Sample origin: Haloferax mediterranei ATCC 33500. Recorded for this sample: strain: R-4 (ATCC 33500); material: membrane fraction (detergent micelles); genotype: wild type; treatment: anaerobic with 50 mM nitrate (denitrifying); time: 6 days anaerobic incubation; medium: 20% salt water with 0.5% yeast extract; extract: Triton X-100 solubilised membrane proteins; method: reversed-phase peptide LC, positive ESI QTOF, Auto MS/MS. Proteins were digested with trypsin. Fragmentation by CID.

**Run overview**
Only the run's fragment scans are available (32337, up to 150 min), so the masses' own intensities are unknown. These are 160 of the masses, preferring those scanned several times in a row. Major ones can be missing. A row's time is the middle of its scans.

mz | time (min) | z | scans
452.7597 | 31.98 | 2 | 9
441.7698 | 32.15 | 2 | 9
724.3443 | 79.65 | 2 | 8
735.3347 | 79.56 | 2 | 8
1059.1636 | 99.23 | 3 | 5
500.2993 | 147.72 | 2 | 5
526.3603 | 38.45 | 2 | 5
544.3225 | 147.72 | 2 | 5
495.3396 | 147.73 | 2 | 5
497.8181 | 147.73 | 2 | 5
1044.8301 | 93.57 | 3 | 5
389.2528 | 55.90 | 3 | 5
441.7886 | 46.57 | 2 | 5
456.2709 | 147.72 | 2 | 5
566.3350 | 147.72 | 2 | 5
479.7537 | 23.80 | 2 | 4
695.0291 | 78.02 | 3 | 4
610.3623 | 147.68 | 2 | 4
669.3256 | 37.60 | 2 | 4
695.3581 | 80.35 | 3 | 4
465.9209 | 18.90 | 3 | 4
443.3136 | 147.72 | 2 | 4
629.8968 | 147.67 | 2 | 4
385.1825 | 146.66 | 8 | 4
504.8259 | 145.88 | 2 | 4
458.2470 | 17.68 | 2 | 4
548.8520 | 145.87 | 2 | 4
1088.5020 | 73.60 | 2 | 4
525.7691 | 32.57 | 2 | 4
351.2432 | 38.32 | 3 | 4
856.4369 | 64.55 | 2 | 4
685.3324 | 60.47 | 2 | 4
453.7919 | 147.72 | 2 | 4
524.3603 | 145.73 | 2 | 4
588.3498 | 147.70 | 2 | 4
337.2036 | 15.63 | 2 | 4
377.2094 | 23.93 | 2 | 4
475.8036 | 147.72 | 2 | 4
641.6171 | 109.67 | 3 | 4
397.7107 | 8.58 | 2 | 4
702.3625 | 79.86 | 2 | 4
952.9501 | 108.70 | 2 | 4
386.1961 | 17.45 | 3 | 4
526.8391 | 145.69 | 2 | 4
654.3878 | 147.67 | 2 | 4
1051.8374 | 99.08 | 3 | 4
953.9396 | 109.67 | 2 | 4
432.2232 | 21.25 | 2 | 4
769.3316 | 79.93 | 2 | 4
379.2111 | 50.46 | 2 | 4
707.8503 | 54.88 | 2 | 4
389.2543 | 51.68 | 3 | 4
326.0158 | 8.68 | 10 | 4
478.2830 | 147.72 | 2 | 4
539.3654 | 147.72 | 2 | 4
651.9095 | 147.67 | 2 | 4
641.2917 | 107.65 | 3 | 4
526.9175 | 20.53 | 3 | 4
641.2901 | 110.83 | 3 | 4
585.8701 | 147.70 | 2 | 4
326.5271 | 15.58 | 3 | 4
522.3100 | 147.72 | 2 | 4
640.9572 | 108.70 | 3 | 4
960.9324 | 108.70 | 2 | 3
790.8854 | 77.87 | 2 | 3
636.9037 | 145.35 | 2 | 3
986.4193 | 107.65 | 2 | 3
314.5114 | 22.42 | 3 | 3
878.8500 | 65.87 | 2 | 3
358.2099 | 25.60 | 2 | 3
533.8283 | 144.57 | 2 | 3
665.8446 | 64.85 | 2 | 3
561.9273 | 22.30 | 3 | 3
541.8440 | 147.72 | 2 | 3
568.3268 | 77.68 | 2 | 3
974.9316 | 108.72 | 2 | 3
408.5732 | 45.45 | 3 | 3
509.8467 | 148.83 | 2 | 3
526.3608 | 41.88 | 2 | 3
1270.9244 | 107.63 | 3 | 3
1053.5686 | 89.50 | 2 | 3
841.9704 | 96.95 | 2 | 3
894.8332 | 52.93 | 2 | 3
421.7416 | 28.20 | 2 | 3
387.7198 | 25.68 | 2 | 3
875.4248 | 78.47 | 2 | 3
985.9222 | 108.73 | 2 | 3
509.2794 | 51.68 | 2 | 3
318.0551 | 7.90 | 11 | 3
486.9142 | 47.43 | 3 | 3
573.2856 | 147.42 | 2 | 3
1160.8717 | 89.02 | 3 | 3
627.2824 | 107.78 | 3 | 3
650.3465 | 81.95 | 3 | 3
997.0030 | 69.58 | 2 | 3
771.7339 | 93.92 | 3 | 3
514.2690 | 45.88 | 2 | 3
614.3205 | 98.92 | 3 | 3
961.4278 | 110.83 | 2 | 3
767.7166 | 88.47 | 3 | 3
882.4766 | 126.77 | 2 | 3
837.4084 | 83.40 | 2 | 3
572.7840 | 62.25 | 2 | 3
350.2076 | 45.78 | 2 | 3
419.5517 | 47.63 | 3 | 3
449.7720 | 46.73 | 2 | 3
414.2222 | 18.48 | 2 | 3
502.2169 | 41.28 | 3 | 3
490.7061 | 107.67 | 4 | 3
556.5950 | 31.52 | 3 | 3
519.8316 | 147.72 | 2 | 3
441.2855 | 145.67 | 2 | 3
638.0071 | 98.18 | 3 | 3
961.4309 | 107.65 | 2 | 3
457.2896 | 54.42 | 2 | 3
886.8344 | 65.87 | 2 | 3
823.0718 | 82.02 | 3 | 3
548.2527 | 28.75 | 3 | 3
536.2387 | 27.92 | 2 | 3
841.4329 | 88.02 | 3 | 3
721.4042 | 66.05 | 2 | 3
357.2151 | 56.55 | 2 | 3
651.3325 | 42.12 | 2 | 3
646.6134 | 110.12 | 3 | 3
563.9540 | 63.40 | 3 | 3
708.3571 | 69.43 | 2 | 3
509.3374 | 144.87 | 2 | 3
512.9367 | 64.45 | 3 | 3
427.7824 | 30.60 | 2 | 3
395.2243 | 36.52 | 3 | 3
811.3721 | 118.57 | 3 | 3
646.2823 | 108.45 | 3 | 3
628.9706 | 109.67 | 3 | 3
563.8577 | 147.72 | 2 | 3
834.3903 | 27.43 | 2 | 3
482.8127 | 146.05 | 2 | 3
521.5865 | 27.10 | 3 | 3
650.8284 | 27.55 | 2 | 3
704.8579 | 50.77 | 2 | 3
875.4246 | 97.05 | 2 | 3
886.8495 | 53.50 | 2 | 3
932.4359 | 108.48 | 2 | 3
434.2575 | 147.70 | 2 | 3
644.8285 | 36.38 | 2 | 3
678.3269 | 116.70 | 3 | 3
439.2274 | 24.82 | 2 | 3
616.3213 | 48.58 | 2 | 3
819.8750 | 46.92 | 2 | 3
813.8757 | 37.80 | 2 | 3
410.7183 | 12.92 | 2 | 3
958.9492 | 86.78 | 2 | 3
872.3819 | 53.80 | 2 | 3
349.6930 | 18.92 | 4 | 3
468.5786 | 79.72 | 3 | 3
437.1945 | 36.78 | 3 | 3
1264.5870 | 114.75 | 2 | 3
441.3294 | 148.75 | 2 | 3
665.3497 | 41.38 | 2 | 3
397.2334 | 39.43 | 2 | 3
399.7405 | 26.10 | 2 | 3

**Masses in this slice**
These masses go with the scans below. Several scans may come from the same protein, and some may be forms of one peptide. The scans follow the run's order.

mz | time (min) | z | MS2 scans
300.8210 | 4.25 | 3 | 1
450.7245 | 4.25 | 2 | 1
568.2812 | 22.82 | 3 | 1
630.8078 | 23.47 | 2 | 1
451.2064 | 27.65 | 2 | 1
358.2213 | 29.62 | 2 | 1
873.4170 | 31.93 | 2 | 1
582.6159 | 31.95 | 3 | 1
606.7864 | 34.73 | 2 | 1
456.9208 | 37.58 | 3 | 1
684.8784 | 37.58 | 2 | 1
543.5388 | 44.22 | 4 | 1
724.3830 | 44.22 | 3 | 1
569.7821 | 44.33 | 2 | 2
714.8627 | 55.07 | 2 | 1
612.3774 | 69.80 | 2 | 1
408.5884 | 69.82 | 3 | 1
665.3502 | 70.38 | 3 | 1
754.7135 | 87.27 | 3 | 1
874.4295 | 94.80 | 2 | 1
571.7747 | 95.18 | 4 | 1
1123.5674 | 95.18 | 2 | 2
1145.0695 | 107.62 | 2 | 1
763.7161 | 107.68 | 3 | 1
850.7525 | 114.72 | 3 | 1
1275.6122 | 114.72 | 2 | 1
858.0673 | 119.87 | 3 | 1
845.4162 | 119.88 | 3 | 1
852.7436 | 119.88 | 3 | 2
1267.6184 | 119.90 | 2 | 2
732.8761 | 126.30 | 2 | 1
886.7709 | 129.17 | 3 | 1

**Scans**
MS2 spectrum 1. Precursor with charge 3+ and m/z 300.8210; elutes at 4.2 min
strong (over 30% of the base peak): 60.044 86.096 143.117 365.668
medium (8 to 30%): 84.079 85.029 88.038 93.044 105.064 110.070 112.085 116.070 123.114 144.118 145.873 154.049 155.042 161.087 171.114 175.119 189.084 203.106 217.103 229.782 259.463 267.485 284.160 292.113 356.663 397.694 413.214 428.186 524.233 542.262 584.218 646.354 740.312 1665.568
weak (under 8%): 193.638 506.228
Annotated peaks: [(413.214, "y3"), (542.262, "y4"), (365.668, "y6++"), (171.114, "b2"), (356.663, "y6-H2O++"), (143.117, "a2"), (60.044, "imm S"), (86.096, "imm L/I"), (110.070, "imm H"), (144.118, "a2 iso1")]
Proposed peptide: GLSTEHEK
How sure: 0.85

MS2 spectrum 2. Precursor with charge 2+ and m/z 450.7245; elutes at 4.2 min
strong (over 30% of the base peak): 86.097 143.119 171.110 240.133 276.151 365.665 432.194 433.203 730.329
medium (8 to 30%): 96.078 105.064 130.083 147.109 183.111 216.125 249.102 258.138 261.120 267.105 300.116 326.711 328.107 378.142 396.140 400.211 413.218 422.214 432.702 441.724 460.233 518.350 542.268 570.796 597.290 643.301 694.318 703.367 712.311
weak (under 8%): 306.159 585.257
The same neutral mass as scan 1, in a different charge state and at about the same time. Recurring here: that scan's b2, y3 and y6++.
Annotated peaks: [(147.109, "y1"), (276.151, "y2"), (413.218, "y3"), (643.301, "y5"), (730.329, "y6"), (365.665, "y6++"), (422.214, "y7++"), (171.110, "b2"), (130.083, "y1-NH3"), (712.311, "y6-H2O"), (240.133, "b3-H2O"), (143.119, "a2"), (441.724, "prec-H2O++"), (267.105, "internal-EH"), (86.097, "imm L/I")]
Proposed peptide: GLSTEHEK
How sure: 0.99

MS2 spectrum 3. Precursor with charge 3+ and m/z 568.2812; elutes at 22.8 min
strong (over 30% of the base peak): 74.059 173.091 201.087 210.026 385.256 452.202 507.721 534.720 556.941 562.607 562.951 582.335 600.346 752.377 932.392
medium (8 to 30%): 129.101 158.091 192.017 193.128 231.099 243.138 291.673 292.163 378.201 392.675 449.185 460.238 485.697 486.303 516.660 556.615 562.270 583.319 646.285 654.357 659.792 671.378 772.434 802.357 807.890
Annotated peaks: [(385.256, "y3"), (486.303, "y4"), (600.346, "y5"), (671.378, "y6"), (772.434, "y7"), (201.087, "b2"), (802.357, "b7"), (659.792, "b12++"), (158.091, "y1-NH3"), (582.335, "y5-H2O"), (583.319, "y5-NH3"), (291.673, "y5-H2O++"), (292.163, "y5-NH3++"), (654.357, "y6-NH3"), (378.201, "y7-NH3++"), (807.890, "y14-NH3++"), (392.675, "b7-H2O++"), (507.721, "b9-H2O++"), (173.091, "a2"), (562.270, "prec-H2O+++"), (562.607, "prec-NH3+++"), (231.099, "internal-TE"), (74.059, "imm T")]
Proposed peptide: AENKTEEETANTPIR
How sure: 0.99

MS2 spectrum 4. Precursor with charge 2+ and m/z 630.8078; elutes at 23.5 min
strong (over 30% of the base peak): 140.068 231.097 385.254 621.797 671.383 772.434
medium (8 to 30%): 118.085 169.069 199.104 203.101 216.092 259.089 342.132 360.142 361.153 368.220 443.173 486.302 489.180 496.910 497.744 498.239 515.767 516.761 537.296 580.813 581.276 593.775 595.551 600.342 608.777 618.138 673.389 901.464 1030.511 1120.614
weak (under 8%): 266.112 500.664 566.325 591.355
Relative to scan 3, the neutral mass is about 442.22 Da lighter. Shared peaks include that scan's y3, y4, y5, y6 and y7. Shifted by that mass: that scan's b7 to 360.142 (b3 here).
Annotated peaks: [(385.254, "y3"), (486.302, "y4"), (600.342, "y5"), (671.383, "y6"), (772.434, "y7"), (901.464, "y8"), (1030.511, "y9"), (515.767, "y9++"), (231.097, "b2"), (360.142, "b3"), (489.180, "b4"), (342.132, "b3-H2O"), (203.101, "a2"), (621.797, "prec-H2O++")]
Proposed peptide: TEEETANTPIR
How sure: 0.99

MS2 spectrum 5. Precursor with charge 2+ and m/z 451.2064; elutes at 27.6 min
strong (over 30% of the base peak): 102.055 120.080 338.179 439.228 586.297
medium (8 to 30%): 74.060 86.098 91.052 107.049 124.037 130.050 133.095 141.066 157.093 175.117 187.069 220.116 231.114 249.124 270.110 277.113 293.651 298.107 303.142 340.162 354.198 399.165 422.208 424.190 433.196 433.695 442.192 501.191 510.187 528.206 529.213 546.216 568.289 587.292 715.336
Annotated peaks: [(175.117, "y1"), (338.179, "y2"), (439.228, "y3"), (586.297, "y4"), (293.651, "y4++"), (715.336, "y5"), (187.069, "b2"), (568.289, "y4-H2O"), (546.216, "b5-H2O"), (102.055, "a1"), (442.192, "prec-H2O++"), (249.124, "internal-FT"), (74.060, "imm T"), (120.080, "imm F")]
Proposed peptide: EGEFTYR
How sure: 0.99

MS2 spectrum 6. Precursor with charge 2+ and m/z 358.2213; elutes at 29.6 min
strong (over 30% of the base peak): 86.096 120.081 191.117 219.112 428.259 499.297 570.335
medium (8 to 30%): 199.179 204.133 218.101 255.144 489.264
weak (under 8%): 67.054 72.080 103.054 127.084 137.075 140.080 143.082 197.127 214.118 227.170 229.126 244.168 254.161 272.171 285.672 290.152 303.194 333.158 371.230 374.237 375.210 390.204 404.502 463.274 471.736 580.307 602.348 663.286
Annotated peaks: [(204.133, "y2"), (374.237, "y4"), (489.264, "y5"), (602.348, "y6"), (199.179, "a2"), (72.080, "imm V"), (86.096, "imm L/I")]
Proposed peptide: LLDAVGK
How sure: 0.99

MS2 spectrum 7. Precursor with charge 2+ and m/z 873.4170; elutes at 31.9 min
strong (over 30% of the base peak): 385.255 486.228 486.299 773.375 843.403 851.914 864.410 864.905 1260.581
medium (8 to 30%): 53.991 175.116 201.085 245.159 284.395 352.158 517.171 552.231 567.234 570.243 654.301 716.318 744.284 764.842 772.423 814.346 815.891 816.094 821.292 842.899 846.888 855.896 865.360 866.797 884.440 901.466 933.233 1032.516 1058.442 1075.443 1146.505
Compared with scan 3, this peptide measures about 43.00 Da heavier. Recurring here: that scan's b2, y3, y4 and y7.
Annotated peaks: [(175.116, "y1"), (385.255, "y3"), (486.299, "y4"), (772.423, "y7"), (901.466, "y8"), (1260.581, "y11"), (773.375, "y13++"), (201.085, "b2"), (486.228, "b4"), (716.318, "b6"), (1075.443, "b9"), (884.440, "y8-NH3"), (570.243, "b5-NH3"), (864.410, "prec-H2O++"), (864.905, "prec-NH3++")]
Proposed peptide: AENK(carb)TEEETANTPIR
How sure: 0.70

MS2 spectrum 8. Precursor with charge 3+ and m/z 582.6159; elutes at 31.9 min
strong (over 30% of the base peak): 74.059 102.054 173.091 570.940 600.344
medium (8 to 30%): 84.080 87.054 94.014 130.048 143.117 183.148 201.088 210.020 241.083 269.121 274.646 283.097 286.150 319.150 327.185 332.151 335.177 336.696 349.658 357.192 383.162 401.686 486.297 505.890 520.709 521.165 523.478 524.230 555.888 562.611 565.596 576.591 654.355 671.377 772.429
Annotated peaks: [(486.297, "y4"), (600.344, "y5"), (671.377, "y6"), (772.429, "y7"), (201.088, "b2"), (654.355, "y6-NH3"), (327.185, "y6-H2O++"), (349.658, "b6-H2O++"), (173.091, "a2"), (74.059, "imm T"), (87.054, "imm N"), (102.054, "imm E")]
Proposed peptide: AENK(carb)TEEETANTPIR
How sure: 0.35

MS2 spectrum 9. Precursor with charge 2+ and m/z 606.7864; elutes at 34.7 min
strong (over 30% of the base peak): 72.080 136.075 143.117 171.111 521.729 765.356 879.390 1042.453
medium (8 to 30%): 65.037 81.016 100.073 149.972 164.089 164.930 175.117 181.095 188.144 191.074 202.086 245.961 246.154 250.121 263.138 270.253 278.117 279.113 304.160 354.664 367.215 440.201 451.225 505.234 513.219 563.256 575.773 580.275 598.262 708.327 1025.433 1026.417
Annotated peaks: [(175.117, "y1"), (304.160, "y2"), (451.225, "y3"), (580.275, "y4"), (708.327, "y5"), (354.664, "y5++"), (765.356, "y6"), (879.390, "y7"), (440.201, "y7++"), (1042.453, "y8"), (521.729, "y8++"), (171.111, "b2"), (505.234, "b5"), (1025.433, "y8-NH3"), (513.219, "y8-NH3++"), (143.117, "a2"), (598.262, "prec-NH3++"), (263.138, "internal-VY"), (72.080, "imm V"), (136.075, "imm Y")]
Proposed peptide: AVYNGQEFER
How sure: 0.99

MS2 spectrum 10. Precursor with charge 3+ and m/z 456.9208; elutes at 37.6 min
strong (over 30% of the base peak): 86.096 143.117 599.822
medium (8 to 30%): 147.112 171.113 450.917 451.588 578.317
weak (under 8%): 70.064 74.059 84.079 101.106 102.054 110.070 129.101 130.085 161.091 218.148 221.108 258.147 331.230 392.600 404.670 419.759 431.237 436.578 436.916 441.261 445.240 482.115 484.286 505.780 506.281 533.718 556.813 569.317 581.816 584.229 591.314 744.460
Compared with scan 2, this peptide measures about 468.31 Da heavier. Recurring here: scan 2's b2 and y1. Shifted by that mass, divided by the ion's charge: scan 2's y2 to 744.460 (y6 here), y6++ to 599.822 (y10++ here).
Annotated peaks: [(147.112, "y1"), (74.059, "y1++"), (218.148, "y2"), (331.230, "y3"), (744.460, "y6"), (441.261, "y7++"), (505.780, "y8++"), (599.822, "y10++"), (171.113, "b2"), (258.147, "b3"), (129.101, "y1-H2O"), (130.085, "y1-NH3"), (591.314, "y10-NH3++"), (143.117, "a2"), (450.917, "prec-H2O+++"), (84.079, "imm K-NH3"), (86.096, "imm L/I"), (101.106, "imm K"), (102.054, "imm E"), (110.070, "imm H"), (506.281, "y8++ iso1")]
Proposed peptide: GLSTEHEK(carb)LLAK
How sure: 0.85

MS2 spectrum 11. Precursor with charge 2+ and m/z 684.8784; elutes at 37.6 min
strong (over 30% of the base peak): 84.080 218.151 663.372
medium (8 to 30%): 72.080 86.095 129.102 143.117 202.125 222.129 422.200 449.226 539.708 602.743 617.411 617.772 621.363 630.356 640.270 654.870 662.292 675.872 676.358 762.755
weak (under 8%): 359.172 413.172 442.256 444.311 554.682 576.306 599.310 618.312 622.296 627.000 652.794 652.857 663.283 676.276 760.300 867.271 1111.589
Annotated peaks: no assignments
Proposed peptide: not identified

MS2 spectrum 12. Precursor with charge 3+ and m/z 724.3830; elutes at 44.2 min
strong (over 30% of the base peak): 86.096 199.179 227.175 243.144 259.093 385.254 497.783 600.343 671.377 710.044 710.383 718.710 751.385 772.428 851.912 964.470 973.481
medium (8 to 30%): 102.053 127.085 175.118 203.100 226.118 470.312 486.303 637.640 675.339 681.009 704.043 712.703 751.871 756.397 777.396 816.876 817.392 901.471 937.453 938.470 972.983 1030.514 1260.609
Compared with scan 3, this peptide measures about 468.31 Da heavier. The peaks in common include that scan's y3, y4, y5, y6 and y7.
Annotated peaks: [(175.118, "y1"), (385.254, "y3"), (486.303, "y4"), (600.343, "y5"), (671.377, "y6"), (772.428, "y7"), (901.471, "y8"), (1030.514, "y9"), (1260.609, "y11"), (751.871, "y13++"), (851.912, "y15++"), (937.453, "y16++"), (972.983, "y17++"), (227.175, "b2"), (964.470, "y17-NH3++"), (497.783, "b9-H2O++"), (777.396, "b14-H2O++"), (199.179, "a2"), (718.710, "prec-NH3+++"), (243.144, "internal-AK(carb)"), (259.093, "internal-EE"), (86.096, "imm L/I"), (973.481, "y17++ iso1")]
Proposed peptide: LLAK(carb)AENKTEEETANTPIR
How sure: 0.90

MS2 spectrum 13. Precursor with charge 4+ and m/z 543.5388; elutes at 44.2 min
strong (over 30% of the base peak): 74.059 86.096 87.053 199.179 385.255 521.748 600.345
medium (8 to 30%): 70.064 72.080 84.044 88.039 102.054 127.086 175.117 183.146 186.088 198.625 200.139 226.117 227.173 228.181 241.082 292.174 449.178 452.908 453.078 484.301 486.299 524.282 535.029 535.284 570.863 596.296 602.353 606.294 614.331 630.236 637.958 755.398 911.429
The same neutral mass and time as scan 12, whose b2, y3, y4 and y5 recur. So this is probably the same peptide, although on its own this scan gives no match.
Annotated peaks: no assignments
Proposed peptide: unidentified

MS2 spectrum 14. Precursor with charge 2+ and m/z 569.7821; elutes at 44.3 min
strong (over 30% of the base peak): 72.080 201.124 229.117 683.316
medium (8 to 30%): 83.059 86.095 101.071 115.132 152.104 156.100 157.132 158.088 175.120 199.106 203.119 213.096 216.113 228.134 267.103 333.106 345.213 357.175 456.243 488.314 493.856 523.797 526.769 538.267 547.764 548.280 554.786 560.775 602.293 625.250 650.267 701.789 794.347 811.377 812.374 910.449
Annotated peaks: [(213.096, "y2"), (683.316, "y6"), (811.377, "y7"), (910.449, "y8"), (229.117, "b2"), (456.243, "b4"), (794.347, "y7-NH3"), (201.124, "a2"), (560.775, "prec-H2O++"), (228.134, "internal-VQ"), (357.175, "internal-EVQ"), (72.080, "imm V"), (86.095, "imm L/I"), (101.071, "imm Q"), (812.374, "y7 iso1")]
Proposed peptide: VEVQPEMIGH
How sure: 0.75

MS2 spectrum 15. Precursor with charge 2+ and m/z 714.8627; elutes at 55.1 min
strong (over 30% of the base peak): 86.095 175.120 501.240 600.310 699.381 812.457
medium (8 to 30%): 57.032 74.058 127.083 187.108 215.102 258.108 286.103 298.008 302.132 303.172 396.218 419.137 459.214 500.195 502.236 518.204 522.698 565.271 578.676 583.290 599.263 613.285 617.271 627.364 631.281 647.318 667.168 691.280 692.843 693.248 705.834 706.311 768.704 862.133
Annotated peaks: [(175.120, "y1"), (501.240, "y4"), (600.310, "y5"), (699.381, "y6"), (812.457, "y7"), (215.102, "b2"), (302.132, "b3"), (518.204, "b5"), (617.271, "b6"), (583.290, "y5-NH3"), (500.195, "b5-H2O"), (599.263, "b6-H2O"), (187.108, "a2"), (86.095, "imm L/I")]
Proposed peptide: DVSDTVIVVPNDR
How sure: 0.90

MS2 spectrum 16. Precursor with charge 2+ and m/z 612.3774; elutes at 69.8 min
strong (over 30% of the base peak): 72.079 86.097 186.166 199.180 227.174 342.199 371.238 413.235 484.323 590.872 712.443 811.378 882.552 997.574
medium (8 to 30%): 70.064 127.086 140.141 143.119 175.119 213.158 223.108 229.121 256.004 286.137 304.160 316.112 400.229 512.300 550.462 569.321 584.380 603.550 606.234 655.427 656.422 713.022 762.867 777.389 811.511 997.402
Compared with scan 6, the neutral mass is about 508.31 Da heavier. Moved by the same mass: that scan's y2 to 712.443 (y6 here), y4 to 882.552 (y8 here), y5 to 997.574 (y9 here).
Annotated peaks: [(175.119, "y1"), (371.238, "y3"), (484.323, "y4"), (655.427, "y5"), (712.443, "y6"), (811.511, "y7"), (882.552, "y8"), (997.574, "y9"), (227.174, "b2"), (342.199, "b3"), (413.235, "b4"), (512.300, "b5"), (569.321, "b6"), (199.180, "a2"), (286.137, "internal-DAV"), (70.064, "imm P"), (72.079, "imm V"), (86.097, "imm L/I")]
Proposed peptide: LLDAVGK(carb)LPVR
How sure: 0.90

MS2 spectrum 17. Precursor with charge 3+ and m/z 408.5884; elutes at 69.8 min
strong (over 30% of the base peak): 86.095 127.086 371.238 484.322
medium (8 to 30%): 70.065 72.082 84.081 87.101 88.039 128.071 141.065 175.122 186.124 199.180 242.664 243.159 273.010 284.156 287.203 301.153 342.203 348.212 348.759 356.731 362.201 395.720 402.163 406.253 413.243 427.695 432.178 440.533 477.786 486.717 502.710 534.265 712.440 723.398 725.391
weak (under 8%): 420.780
Same neutral mass as scan 16, in a different charge state and at about the same time. Recurring here: scan 16's b3, b4, y1, y3, y4 and y6.
Annotated peaks: [(175.122, "y1"), (371.238, "y3"), (186.124, "y3++"), (484.322, "y4"), (242.664, "y4++"), (712.440, "y6"), (356.731, "y6++"), (342.203, "b3"), (413.243, "b4"), (348.212, "y6-NH3++"), (723.398, "b7-NH3"), (362.201, "b7-NH3++"), (199.180, "a2"), (70.065, "imm P"), (72.082, "imm V"), (86.095, "imm L/I"), (88.039, "imm D")]
Proposed peptide: LLDAVGK(carb)LPVR
How sure: 0.90

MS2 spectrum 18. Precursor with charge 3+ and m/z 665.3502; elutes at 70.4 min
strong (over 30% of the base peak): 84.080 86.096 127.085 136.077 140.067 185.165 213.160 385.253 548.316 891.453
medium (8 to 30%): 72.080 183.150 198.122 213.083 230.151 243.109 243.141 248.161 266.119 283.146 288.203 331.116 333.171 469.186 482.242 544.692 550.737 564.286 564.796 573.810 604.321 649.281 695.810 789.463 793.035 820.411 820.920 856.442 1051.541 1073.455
Annotated peaks: [(248.161, "y2"), (604.321, "y6"), (820.411, "y15++"), (891.453, "y17++"), (213.160, "b2"), (230.151, "y2-H2O"), (185.165, "a2"), (72.080, "imm V"), (84.080, "imm K-NH3"), (86.096, "imm L/I"), (820.920, "y15++ iso1")]
Proposed peptide: LVAANTDVQHLVEIGADTK
How sure: 0.60

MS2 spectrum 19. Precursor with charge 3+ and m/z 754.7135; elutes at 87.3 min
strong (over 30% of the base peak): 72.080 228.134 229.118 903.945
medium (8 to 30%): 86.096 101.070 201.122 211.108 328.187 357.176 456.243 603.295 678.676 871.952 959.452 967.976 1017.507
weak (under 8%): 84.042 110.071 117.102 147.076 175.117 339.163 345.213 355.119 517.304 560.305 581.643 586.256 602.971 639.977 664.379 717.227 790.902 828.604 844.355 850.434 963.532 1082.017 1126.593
Annotated peaks: [(175.117, "y1"), (517.304, "y4"), (664.379, "y5"), (850.434, "y7"), (963.532, "y8"), (1126.593, "y9"), (790.902, "y13++"), (903.945, "y15++"), (967.976, "y16++"), (1017.507, "y17++"), (678.676, "y17+++"), (1082.017, "y18++"), (229.118, "b2"), (328.187, "b3"), (456.243, "b4"), (871.952, "y15-CH4SO++"), (959.452, "y16-NH3++"), (211.108, "b2-H2O"), (201.122, "a2"), (228.134, "internal-VQ"), (339.163, "internal-EVQ-H2O"), (357.176, "internal-EVQ"), (72.080, "imm V"), (86.096, "imm L/I"), (101.070, "imm Q"), (110.071, "imm H")]
Proposed peptide: VEVQPEM(ox)IGHYLGEFQLTR
How sure: 0.99

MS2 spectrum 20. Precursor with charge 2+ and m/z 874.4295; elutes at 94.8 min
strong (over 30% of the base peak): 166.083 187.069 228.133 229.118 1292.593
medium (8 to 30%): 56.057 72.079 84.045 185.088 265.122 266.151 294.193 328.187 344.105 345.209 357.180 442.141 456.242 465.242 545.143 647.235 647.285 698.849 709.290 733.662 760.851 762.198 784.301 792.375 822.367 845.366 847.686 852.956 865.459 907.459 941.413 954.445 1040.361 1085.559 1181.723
Against scan 19, this peptide measures about 514.27 Da lighter. Shared peaks include scan 19's b2, b3 and b4.
Annotated peaks: [(166.083, "y1"), (465.242, "y4"), (822.367, "y7"), (1292.593, "y11"), (229.118, "b2"), (328.187, "b3"), (456.242, "b4"), (698.849, "b12++"), (72.079, "imm V"), (84.045, "imm E-H2O")]
Proposed peptide: VEVQPEMIGHYLGEF
How sure: 0.90

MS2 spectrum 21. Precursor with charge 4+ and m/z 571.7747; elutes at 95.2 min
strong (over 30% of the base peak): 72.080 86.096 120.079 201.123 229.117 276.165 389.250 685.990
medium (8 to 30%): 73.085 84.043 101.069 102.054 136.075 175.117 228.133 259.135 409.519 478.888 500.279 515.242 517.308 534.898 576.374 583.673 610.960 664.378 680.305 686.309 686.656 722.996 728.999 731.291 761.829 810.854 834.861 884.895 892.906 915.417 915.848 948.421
Annotated peaks: [(175.117, "y1"), (276.165, "y2"), (389.250, "y3"), (517.308, "y4"), (664.378, "y5"), (685.990, "y17+++"), (728.999, "y18+++"), (229.117, "b2"), (810.854, "b14++"), (948.421, "b16++"), (259.135, "y2-NH3"), (500.279, "y4-NH3"), (201.123, "a2"), (228.133, "internal-VQ"), (72.080, "imm V"), (84.043, "imm E-H2O"), (86.096, "imm L/I"), (101.069, "imm Q"), (102.054, "imm E"), (120.079, "imm F"), (136.075, "imm Y")]
Proposed peptide: VEVQPEMIGHYLGEFQLTR with a calcium ion in place of two protons (+37.947 Da); the site is not settled
How sure: 0.40

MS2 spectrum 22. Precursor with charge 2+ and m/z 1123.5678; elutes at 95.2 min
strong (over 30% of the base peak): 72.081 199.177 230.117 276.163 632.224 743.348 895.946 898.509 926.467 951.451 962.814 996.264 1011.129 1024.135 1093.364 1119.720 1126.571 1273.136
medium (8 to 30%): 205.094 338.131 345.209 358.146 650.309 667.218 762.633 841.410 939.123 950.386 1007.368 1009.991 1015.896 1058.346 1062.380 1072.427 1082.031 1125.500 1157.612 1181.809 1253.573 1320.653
Annotated peaks: [(276.163, "y2"), (1126.571, "y9"), (1320.653, "y11"), (895.946, "y15++"), (926.467, "b8"), (951.451, "y16-NH3++"), (358.146, "internal-GHY"), (72.081, "imm V")]
Proposed peptide: VEVQPEMIGHYLGEFQLTR
How sure: 0.60

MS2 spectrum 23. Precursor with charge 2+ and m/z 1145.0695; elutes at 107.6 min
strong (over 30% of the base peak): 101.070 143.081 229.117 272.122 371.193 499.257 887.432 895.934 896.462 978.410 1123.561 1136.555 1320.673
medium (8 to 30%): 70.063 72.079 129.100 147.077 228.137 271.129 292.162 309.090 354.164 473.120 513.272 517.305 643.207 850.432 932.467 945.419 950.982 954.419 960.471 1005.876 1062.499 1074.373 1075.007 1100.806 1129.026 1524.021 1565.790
Annotated peaks: [(517.305, "y4"), (850.432, "y7"), (1320.673, "y11"), (895.934, "y15++"), (143.081, "b1"), (272.122, "b2"), (371.193, "b3"), (499.257, "b4"), (887.432, "y15-NH3++"), (950.982, "y16-H2O++"), (1136.555, "prec-NH3++"), (229.117, "internal-EV"), (70.063, "imm P"), (72.079, "imm V"), (101.070, "imm Q")]
Proposed peptide: (carb)-VEVQPEMIGHYLGEFQLTR
How sure: 0.40

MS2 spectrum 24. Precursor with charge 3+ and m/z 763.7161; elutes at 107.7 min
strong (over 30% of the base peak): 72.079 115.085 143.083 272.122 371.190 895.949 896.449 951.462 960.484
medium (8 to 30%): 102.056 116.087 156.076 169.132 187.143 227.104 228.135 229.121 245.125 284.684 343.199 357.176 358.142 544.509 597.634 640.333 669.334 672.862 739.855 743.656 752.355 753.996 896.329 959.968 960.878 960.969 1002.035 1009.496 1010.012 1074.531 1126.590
Annotated peaks: [(1126.590, "y9"), (895.949, "y15++"), (959.968, "y16++"), (1009.496, "y17++"), (143.083, "b1"), (272.122, "b2"), (371.190, "b3"), (951.462, "b8-H2O"), (739.855, "b13-H2O++"), (115.085, "a1"), (343.199, "a3"), (357.176, "internal-EVQ"), (358.142, "internal-PEM"), (72.079, "imm V"), (896.449, "y15++ iso1")]
Proposed peptide: (carb)-VEVQPEMIGHYLGEFQLTR
How sure: 0.35

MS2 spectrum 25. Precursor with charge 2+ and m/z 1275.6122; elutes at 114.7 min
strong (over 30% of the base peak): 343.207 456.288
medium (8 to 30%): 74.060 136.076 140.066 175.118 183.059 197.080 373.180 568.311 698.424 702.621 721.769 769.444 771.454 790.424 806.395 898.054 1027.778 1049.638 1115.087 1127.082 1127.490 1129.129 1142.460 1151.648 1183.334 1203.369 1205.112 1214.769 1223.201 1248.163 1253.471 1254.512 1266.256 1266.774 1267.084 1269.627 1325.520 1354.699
Annotated peaks: [(175.118, "y1"), (343.207, "y3"), (456.288, "y4"), (698.424, "y6"), (769.444, "y7"), (1354.699, "y12"), (806.395, "b7"), (1267.084, "prec-NH3++"), (74.060, "imm T"), (136.076, "imm Y")]
Proposed peptide: GYTLEELQDM(ox)ELDEVAELLPAR
How sure: 0.90

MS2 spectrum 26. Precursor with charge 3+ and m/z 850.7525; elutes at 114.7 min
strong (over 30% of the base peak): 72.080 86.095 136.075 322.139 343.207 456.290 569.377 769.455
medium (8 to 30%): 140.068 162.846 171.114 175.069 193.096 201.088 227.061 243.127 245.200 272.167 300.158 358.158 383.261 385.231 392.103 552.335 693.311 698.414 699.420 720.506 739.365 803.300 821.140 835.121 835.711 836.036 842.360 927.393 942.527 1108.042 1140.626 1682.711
Same neutral mass as scan 25, at another charge and at about the same time. The peaks in common include scan 25's y3, y4, y6 and y7.
Annotated peaks: [(343.207, "y3"), (456.290, "y4"), (569.377, "y5"), (698.414, "y6"), (769.455, "y7"), (385.231, "y7++"), (322.139, "b3"), (693.311, "b6"), (1682.711, "b14"), (193.096, "a2"), (171.114, "internal-VA"), (201.088, "internal-AE"), (358.158, "internal-ELD"), (72.080, "imm V"), (86.095, "imm L/I"), (136.075, "imm Y")]
Proposed peptide: GYTLEELQDM(ox)ELDEVAELLPAR
How sure: 0.90

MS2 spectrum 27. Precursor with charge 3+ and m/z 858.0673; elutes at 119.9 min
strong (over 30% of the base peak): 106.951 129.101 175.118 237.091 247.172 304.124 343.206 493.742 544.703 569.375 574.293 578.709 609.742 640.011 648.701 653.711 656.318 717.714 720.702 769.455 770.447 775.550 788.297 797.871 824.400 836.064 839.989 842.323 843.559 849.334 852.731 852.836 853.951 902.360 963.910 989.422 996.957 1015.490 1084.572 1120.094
Annotated peaks: [(175.118, "y1"), (343.206, "y3"), (569.375, "y5"), (769.455, "y7"), (304.124, "b3-H2O")]
Proposed peptide: GYTLEELQDMELDEVAELLPAR + a calcium ion in place of two protons (+37.947 Da) (site open)
How sure: 0.40

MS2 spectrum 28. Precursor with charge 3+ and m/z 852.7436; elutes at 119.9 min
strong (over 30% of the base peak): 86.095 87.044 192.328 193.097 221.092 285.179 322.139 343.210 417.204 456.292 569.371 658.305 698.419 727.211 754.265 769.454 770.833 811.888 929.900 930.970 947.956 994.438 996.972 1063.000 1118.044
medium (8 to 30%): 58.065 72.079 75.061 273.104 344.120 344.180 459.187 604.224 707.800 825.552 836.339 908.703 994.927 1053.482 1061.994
Annotated peaks: [(343.210, "y3"), (456.292, "y4"), (569.371, "y5"), (698.419, "y6"), (769.454, "y7"), (811.888, "y14++"), (996.972, "y17++"), (1118.044, "y19++"), (221.092, "b2"), (322.139, "b3"), (193.097, "a2"), (344.180, "internal-TLE"), (72.079, "imm V"), (86.095, "imm L/I")]
Proposed peptide: GYTLEELQDMELDEVAELLPAR with a sodium ion in place of a proton (+21.982 Da); the site is not settled
How sure: 0.40

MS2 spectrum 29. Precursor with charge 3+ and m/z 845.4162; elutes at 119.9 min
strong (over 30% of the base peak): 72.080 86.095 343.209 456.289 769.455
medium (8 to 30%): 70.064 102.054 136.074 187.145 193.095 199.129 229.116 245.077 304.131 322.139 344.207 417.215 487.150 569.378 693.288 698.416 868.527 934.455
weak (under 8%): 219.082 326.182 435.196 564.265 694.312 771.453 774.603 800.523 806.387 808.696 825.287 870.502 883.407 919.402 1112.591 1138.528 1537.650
Compared with scan 25, the neutral mass is about 15.98 Da lighter. Shared peaks include that scan's b7, y3, y4, y6 and y7.
Annotated peaks: [(343.209, "y3"), (456.289, "y4"), (569.378, "y5"), (698.416, "y6"), (769.455, "y7"), (868.527, "y8"), (1112.591, "y10"), (322.139, "b3"), (564.265, "b5"), (806.387, "b7"), (934.455, "b8"), (1537.650, "b13"), (326.182, "y3-NH3"), (304.131, "b3-H2O"), (417.215, "b4-H2O"), (193.095, "a2"), (229.116, "internal-LD"), (245.077, "internal-DE"), (70.064, "imm P"), (72.080, "imm V"), (86.095, "imm L/I"), (102.054, "imm E"), (136.074, "imm Y")]
Proposed peptide: GYTLEELQDMELDEVAELLPAR
How sure: 0.99

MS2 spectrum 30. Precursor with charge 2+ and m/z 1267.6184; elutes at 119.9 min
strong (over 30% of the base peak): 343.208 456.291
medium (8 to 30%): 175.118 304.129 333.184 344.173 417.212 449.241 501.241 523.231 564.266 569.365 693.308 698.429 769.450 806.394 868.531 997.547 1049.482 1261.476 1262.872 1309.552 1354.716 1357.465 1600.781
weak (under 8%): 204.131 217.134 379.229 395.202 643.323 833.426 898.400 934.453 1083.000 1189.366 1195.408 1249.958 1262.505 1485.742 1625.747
Same neutral mass as scan 29, at another charge and at about the same time. The peaks in common include scan 29's b5, b7, b8, y3, y4, y6, y7 and y8.
Annotated peaks: [(175.118, "y1"), (343.208, "y3"), (456.291, "y4"), (698.429, "y6"), (769.450, "y7"), (868.531, "y8"), (1354.716, "y12"), (1485.742, "y13"), (1600.781, "y14"), (564.266, "b5"), (693.308, "b6"), (806.394, "b7"), (934.453, "b8"), (1049.482, "b9"), (1309.552, "b11"), (304.129, "b3-H2O"), (417.212, "b4-H2O")]
Proposed peptide: GYTLEELQDMELDEVAELLPAR
How sure: 0.99

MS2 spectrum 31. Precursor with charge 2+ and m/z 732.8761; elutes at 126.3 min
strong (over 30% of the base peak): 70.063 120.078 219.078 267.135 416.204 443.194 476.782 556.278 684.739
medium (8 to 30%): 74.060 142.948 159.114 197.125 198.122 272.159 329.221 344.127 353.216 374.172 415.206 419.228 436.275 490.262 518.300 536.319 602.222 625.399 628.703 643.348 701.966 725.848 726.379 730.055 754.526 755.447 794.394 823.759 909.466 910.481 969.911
Annotated peaks: [(267.135, "y2"), (909.466, "y8"), (344.127, "b3"), (443.194, "b4"), (556.278, "b5"), (419.228, "y4-H2O"), (518.300, "y5-H2O"), (794.394, "y7-H2O"), (219.078, "a2"), (272.159, "internal-GLT"), (374.172, "internal-PEF"), (70.063, "imm P"), (74.060, "imm T"), (120.078, "imm F")]
Proposed peptide: DMPVLPEFVGLTF
How sure: 0.65

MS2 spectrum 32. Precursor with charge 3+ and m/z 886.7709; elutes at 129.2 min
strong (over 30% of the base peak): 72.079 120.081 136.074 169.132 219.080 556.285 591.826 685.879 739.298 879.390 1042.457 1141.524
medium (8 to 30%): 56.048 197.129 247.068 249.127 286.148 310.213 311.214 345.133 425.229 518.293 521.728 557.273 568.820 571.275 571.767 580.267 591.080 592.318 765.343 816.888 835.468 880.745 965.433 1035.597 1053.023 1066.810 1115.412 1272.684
Against scan 9, this peptide measures about 1445.73 Da heavier. Recurring here: scan 9's y4, y6, y7, y8 and y8++.
Annotated peaks: [(580.267, "y4"), (765.343, "y6"), (879.390, "y7"), (1042.457, "y8"), (521.728, "y8++"), (1141.524, "y9"), (571.275, "y9++"), (556.285, "b5"), (286.148, "y2-H2O"), (219.080, "a2"), (169.132, "internal-PV-CO"), (197.129, "internal-PV"), (310.213, "internal-PVL"), (72.079, "imm V"), (120.081, "imm F"), (136.074, "imm Y")]
Proposed peptide: DMPVLPEFVGLTFAVYNGQEFER
How sure: 0.90

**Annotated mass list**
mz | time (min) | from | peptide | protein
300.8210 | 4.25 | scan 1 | GLSTEHEK | rps19
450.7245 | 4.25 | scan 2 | GLSTEHEK | rps19
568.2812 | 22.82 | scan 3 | AENKTEEETANTPIR | rps19
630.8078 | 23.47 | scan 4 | TEEETANTPIR | rps19
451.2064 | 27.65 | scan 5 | EGEFTYR | rps19
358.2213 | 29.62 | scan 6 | LLDAVGK | ftsZ
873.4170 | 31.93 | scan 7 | AENK(carb)TEEETANTPIR (uncertain) | rps19, if the peptide is right
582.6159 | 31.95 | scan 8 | AENK(carb)TEEETANTPIR (only a guess) | rps19, if the peptide is right
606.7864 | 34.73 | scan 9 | AVYNGQEFER | rps19
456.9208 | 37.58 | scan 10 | GLSTEHEK(carb)LLAK | rps19
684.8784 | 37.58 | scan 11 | unknown | -
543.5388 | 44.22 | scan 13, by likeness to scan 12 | LLAK(carb)AENKTEEETANTPIR | rps19
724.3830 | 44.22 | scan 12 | LLAK(carb)AENKTEEETANTPIR | rps19
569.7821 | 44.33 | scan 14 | VEVQPEMIGH (uncertain) | rps19, if the peptide is right
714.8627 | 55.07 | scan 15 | DVSDTVIVVPNDR | ftsZ
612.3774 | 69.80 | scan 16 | LLDAVGK(carb)LPVR | ftsZ
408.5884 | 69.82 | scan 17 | LLDAVGK(carb)LPVR | ftsZ
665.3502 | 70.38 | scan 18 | LVAANTDVQHLVEIGADTK (uncertain) | ftsZ, if the peptide is right
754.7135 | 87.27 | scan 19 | VEVQPEM(ox)IGHYLGEFQLTR | rps19
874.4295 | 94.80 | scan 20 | VEVQPEMIGHYLGEF | rps19
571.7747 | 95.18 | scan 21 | VEVQPEMIGHYLGEFQLTR, carrying a calcium ion in place of two protons (+37.947 Da) at an undetermined site (only a guess) | rps19, if the peptide is right
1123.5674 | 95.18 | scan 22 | VEVQPEMIGHYLGEFQLTR (uncertain) | rps19, if the peptide is right
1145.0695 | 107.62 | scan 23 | (carb)-VEVQPEMIGHYLGEFQLTR (only a guess) | rps19, if the peptide is right
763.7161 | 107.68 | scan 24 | (carb)-VEVQPEMIGHYLGEFQLTR (only a guess) | rps19, if the peptide is right
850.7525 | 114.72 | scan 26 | GYTLEELQDM(ox)ELDEVAELLPAR | rps19
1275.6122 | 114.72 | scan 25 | GYTLEELQDM(ox)ELDEVAELLPAR | rps19
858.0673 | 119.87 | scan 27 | GYTLEELQDMELDEVAELLPAR with a calcium ion in place of two protons (+37.947 Da); the site is not settled (only a guess) | rps19, if the peptide is right
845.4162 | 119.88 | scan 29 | GYTLEELQDMELDEVAELLPAR | rps19
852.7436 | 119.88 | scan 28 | GYTLEELQDMELDEVAELLPAR and a sodium ion in place of a proton (+21.982 Da), position not fixed by the fragments (only a guess) | rps19, if the peptide is right
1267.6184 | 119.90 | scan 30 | GYTLEELQDMELDEVAELLPAR | rps19
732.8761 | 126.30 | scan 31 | DMPVLPEFVGLTF (uncertain) | rps19, if the peptide is right
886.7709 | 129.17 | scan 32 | DMPVLPEFVGLTFAVYNGQEFER | rps19

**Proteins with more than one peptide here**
- Scans 1, 2, 3, 4, 5, 9, 10, 12, 19, 20, 25, 26, 29, 30 and 32: 11 peptides of Small ribosomal subunit protein uS19 (rps19, I3R7Q5). These scans cover residues 10-38, 46-72 and 77-118 of its 140 residues. Scans 7, 8, 14, 21, 22, 23, 24, 27, 28 and 31 may belong here too.
- Scans 6, 15, 16 and 17: 3 peptides of Cell division protein FtsZ (ftsZ, Q9V2S6). These scans cover residues 192-215 of its 377 residues. Scan 18 may belong here too.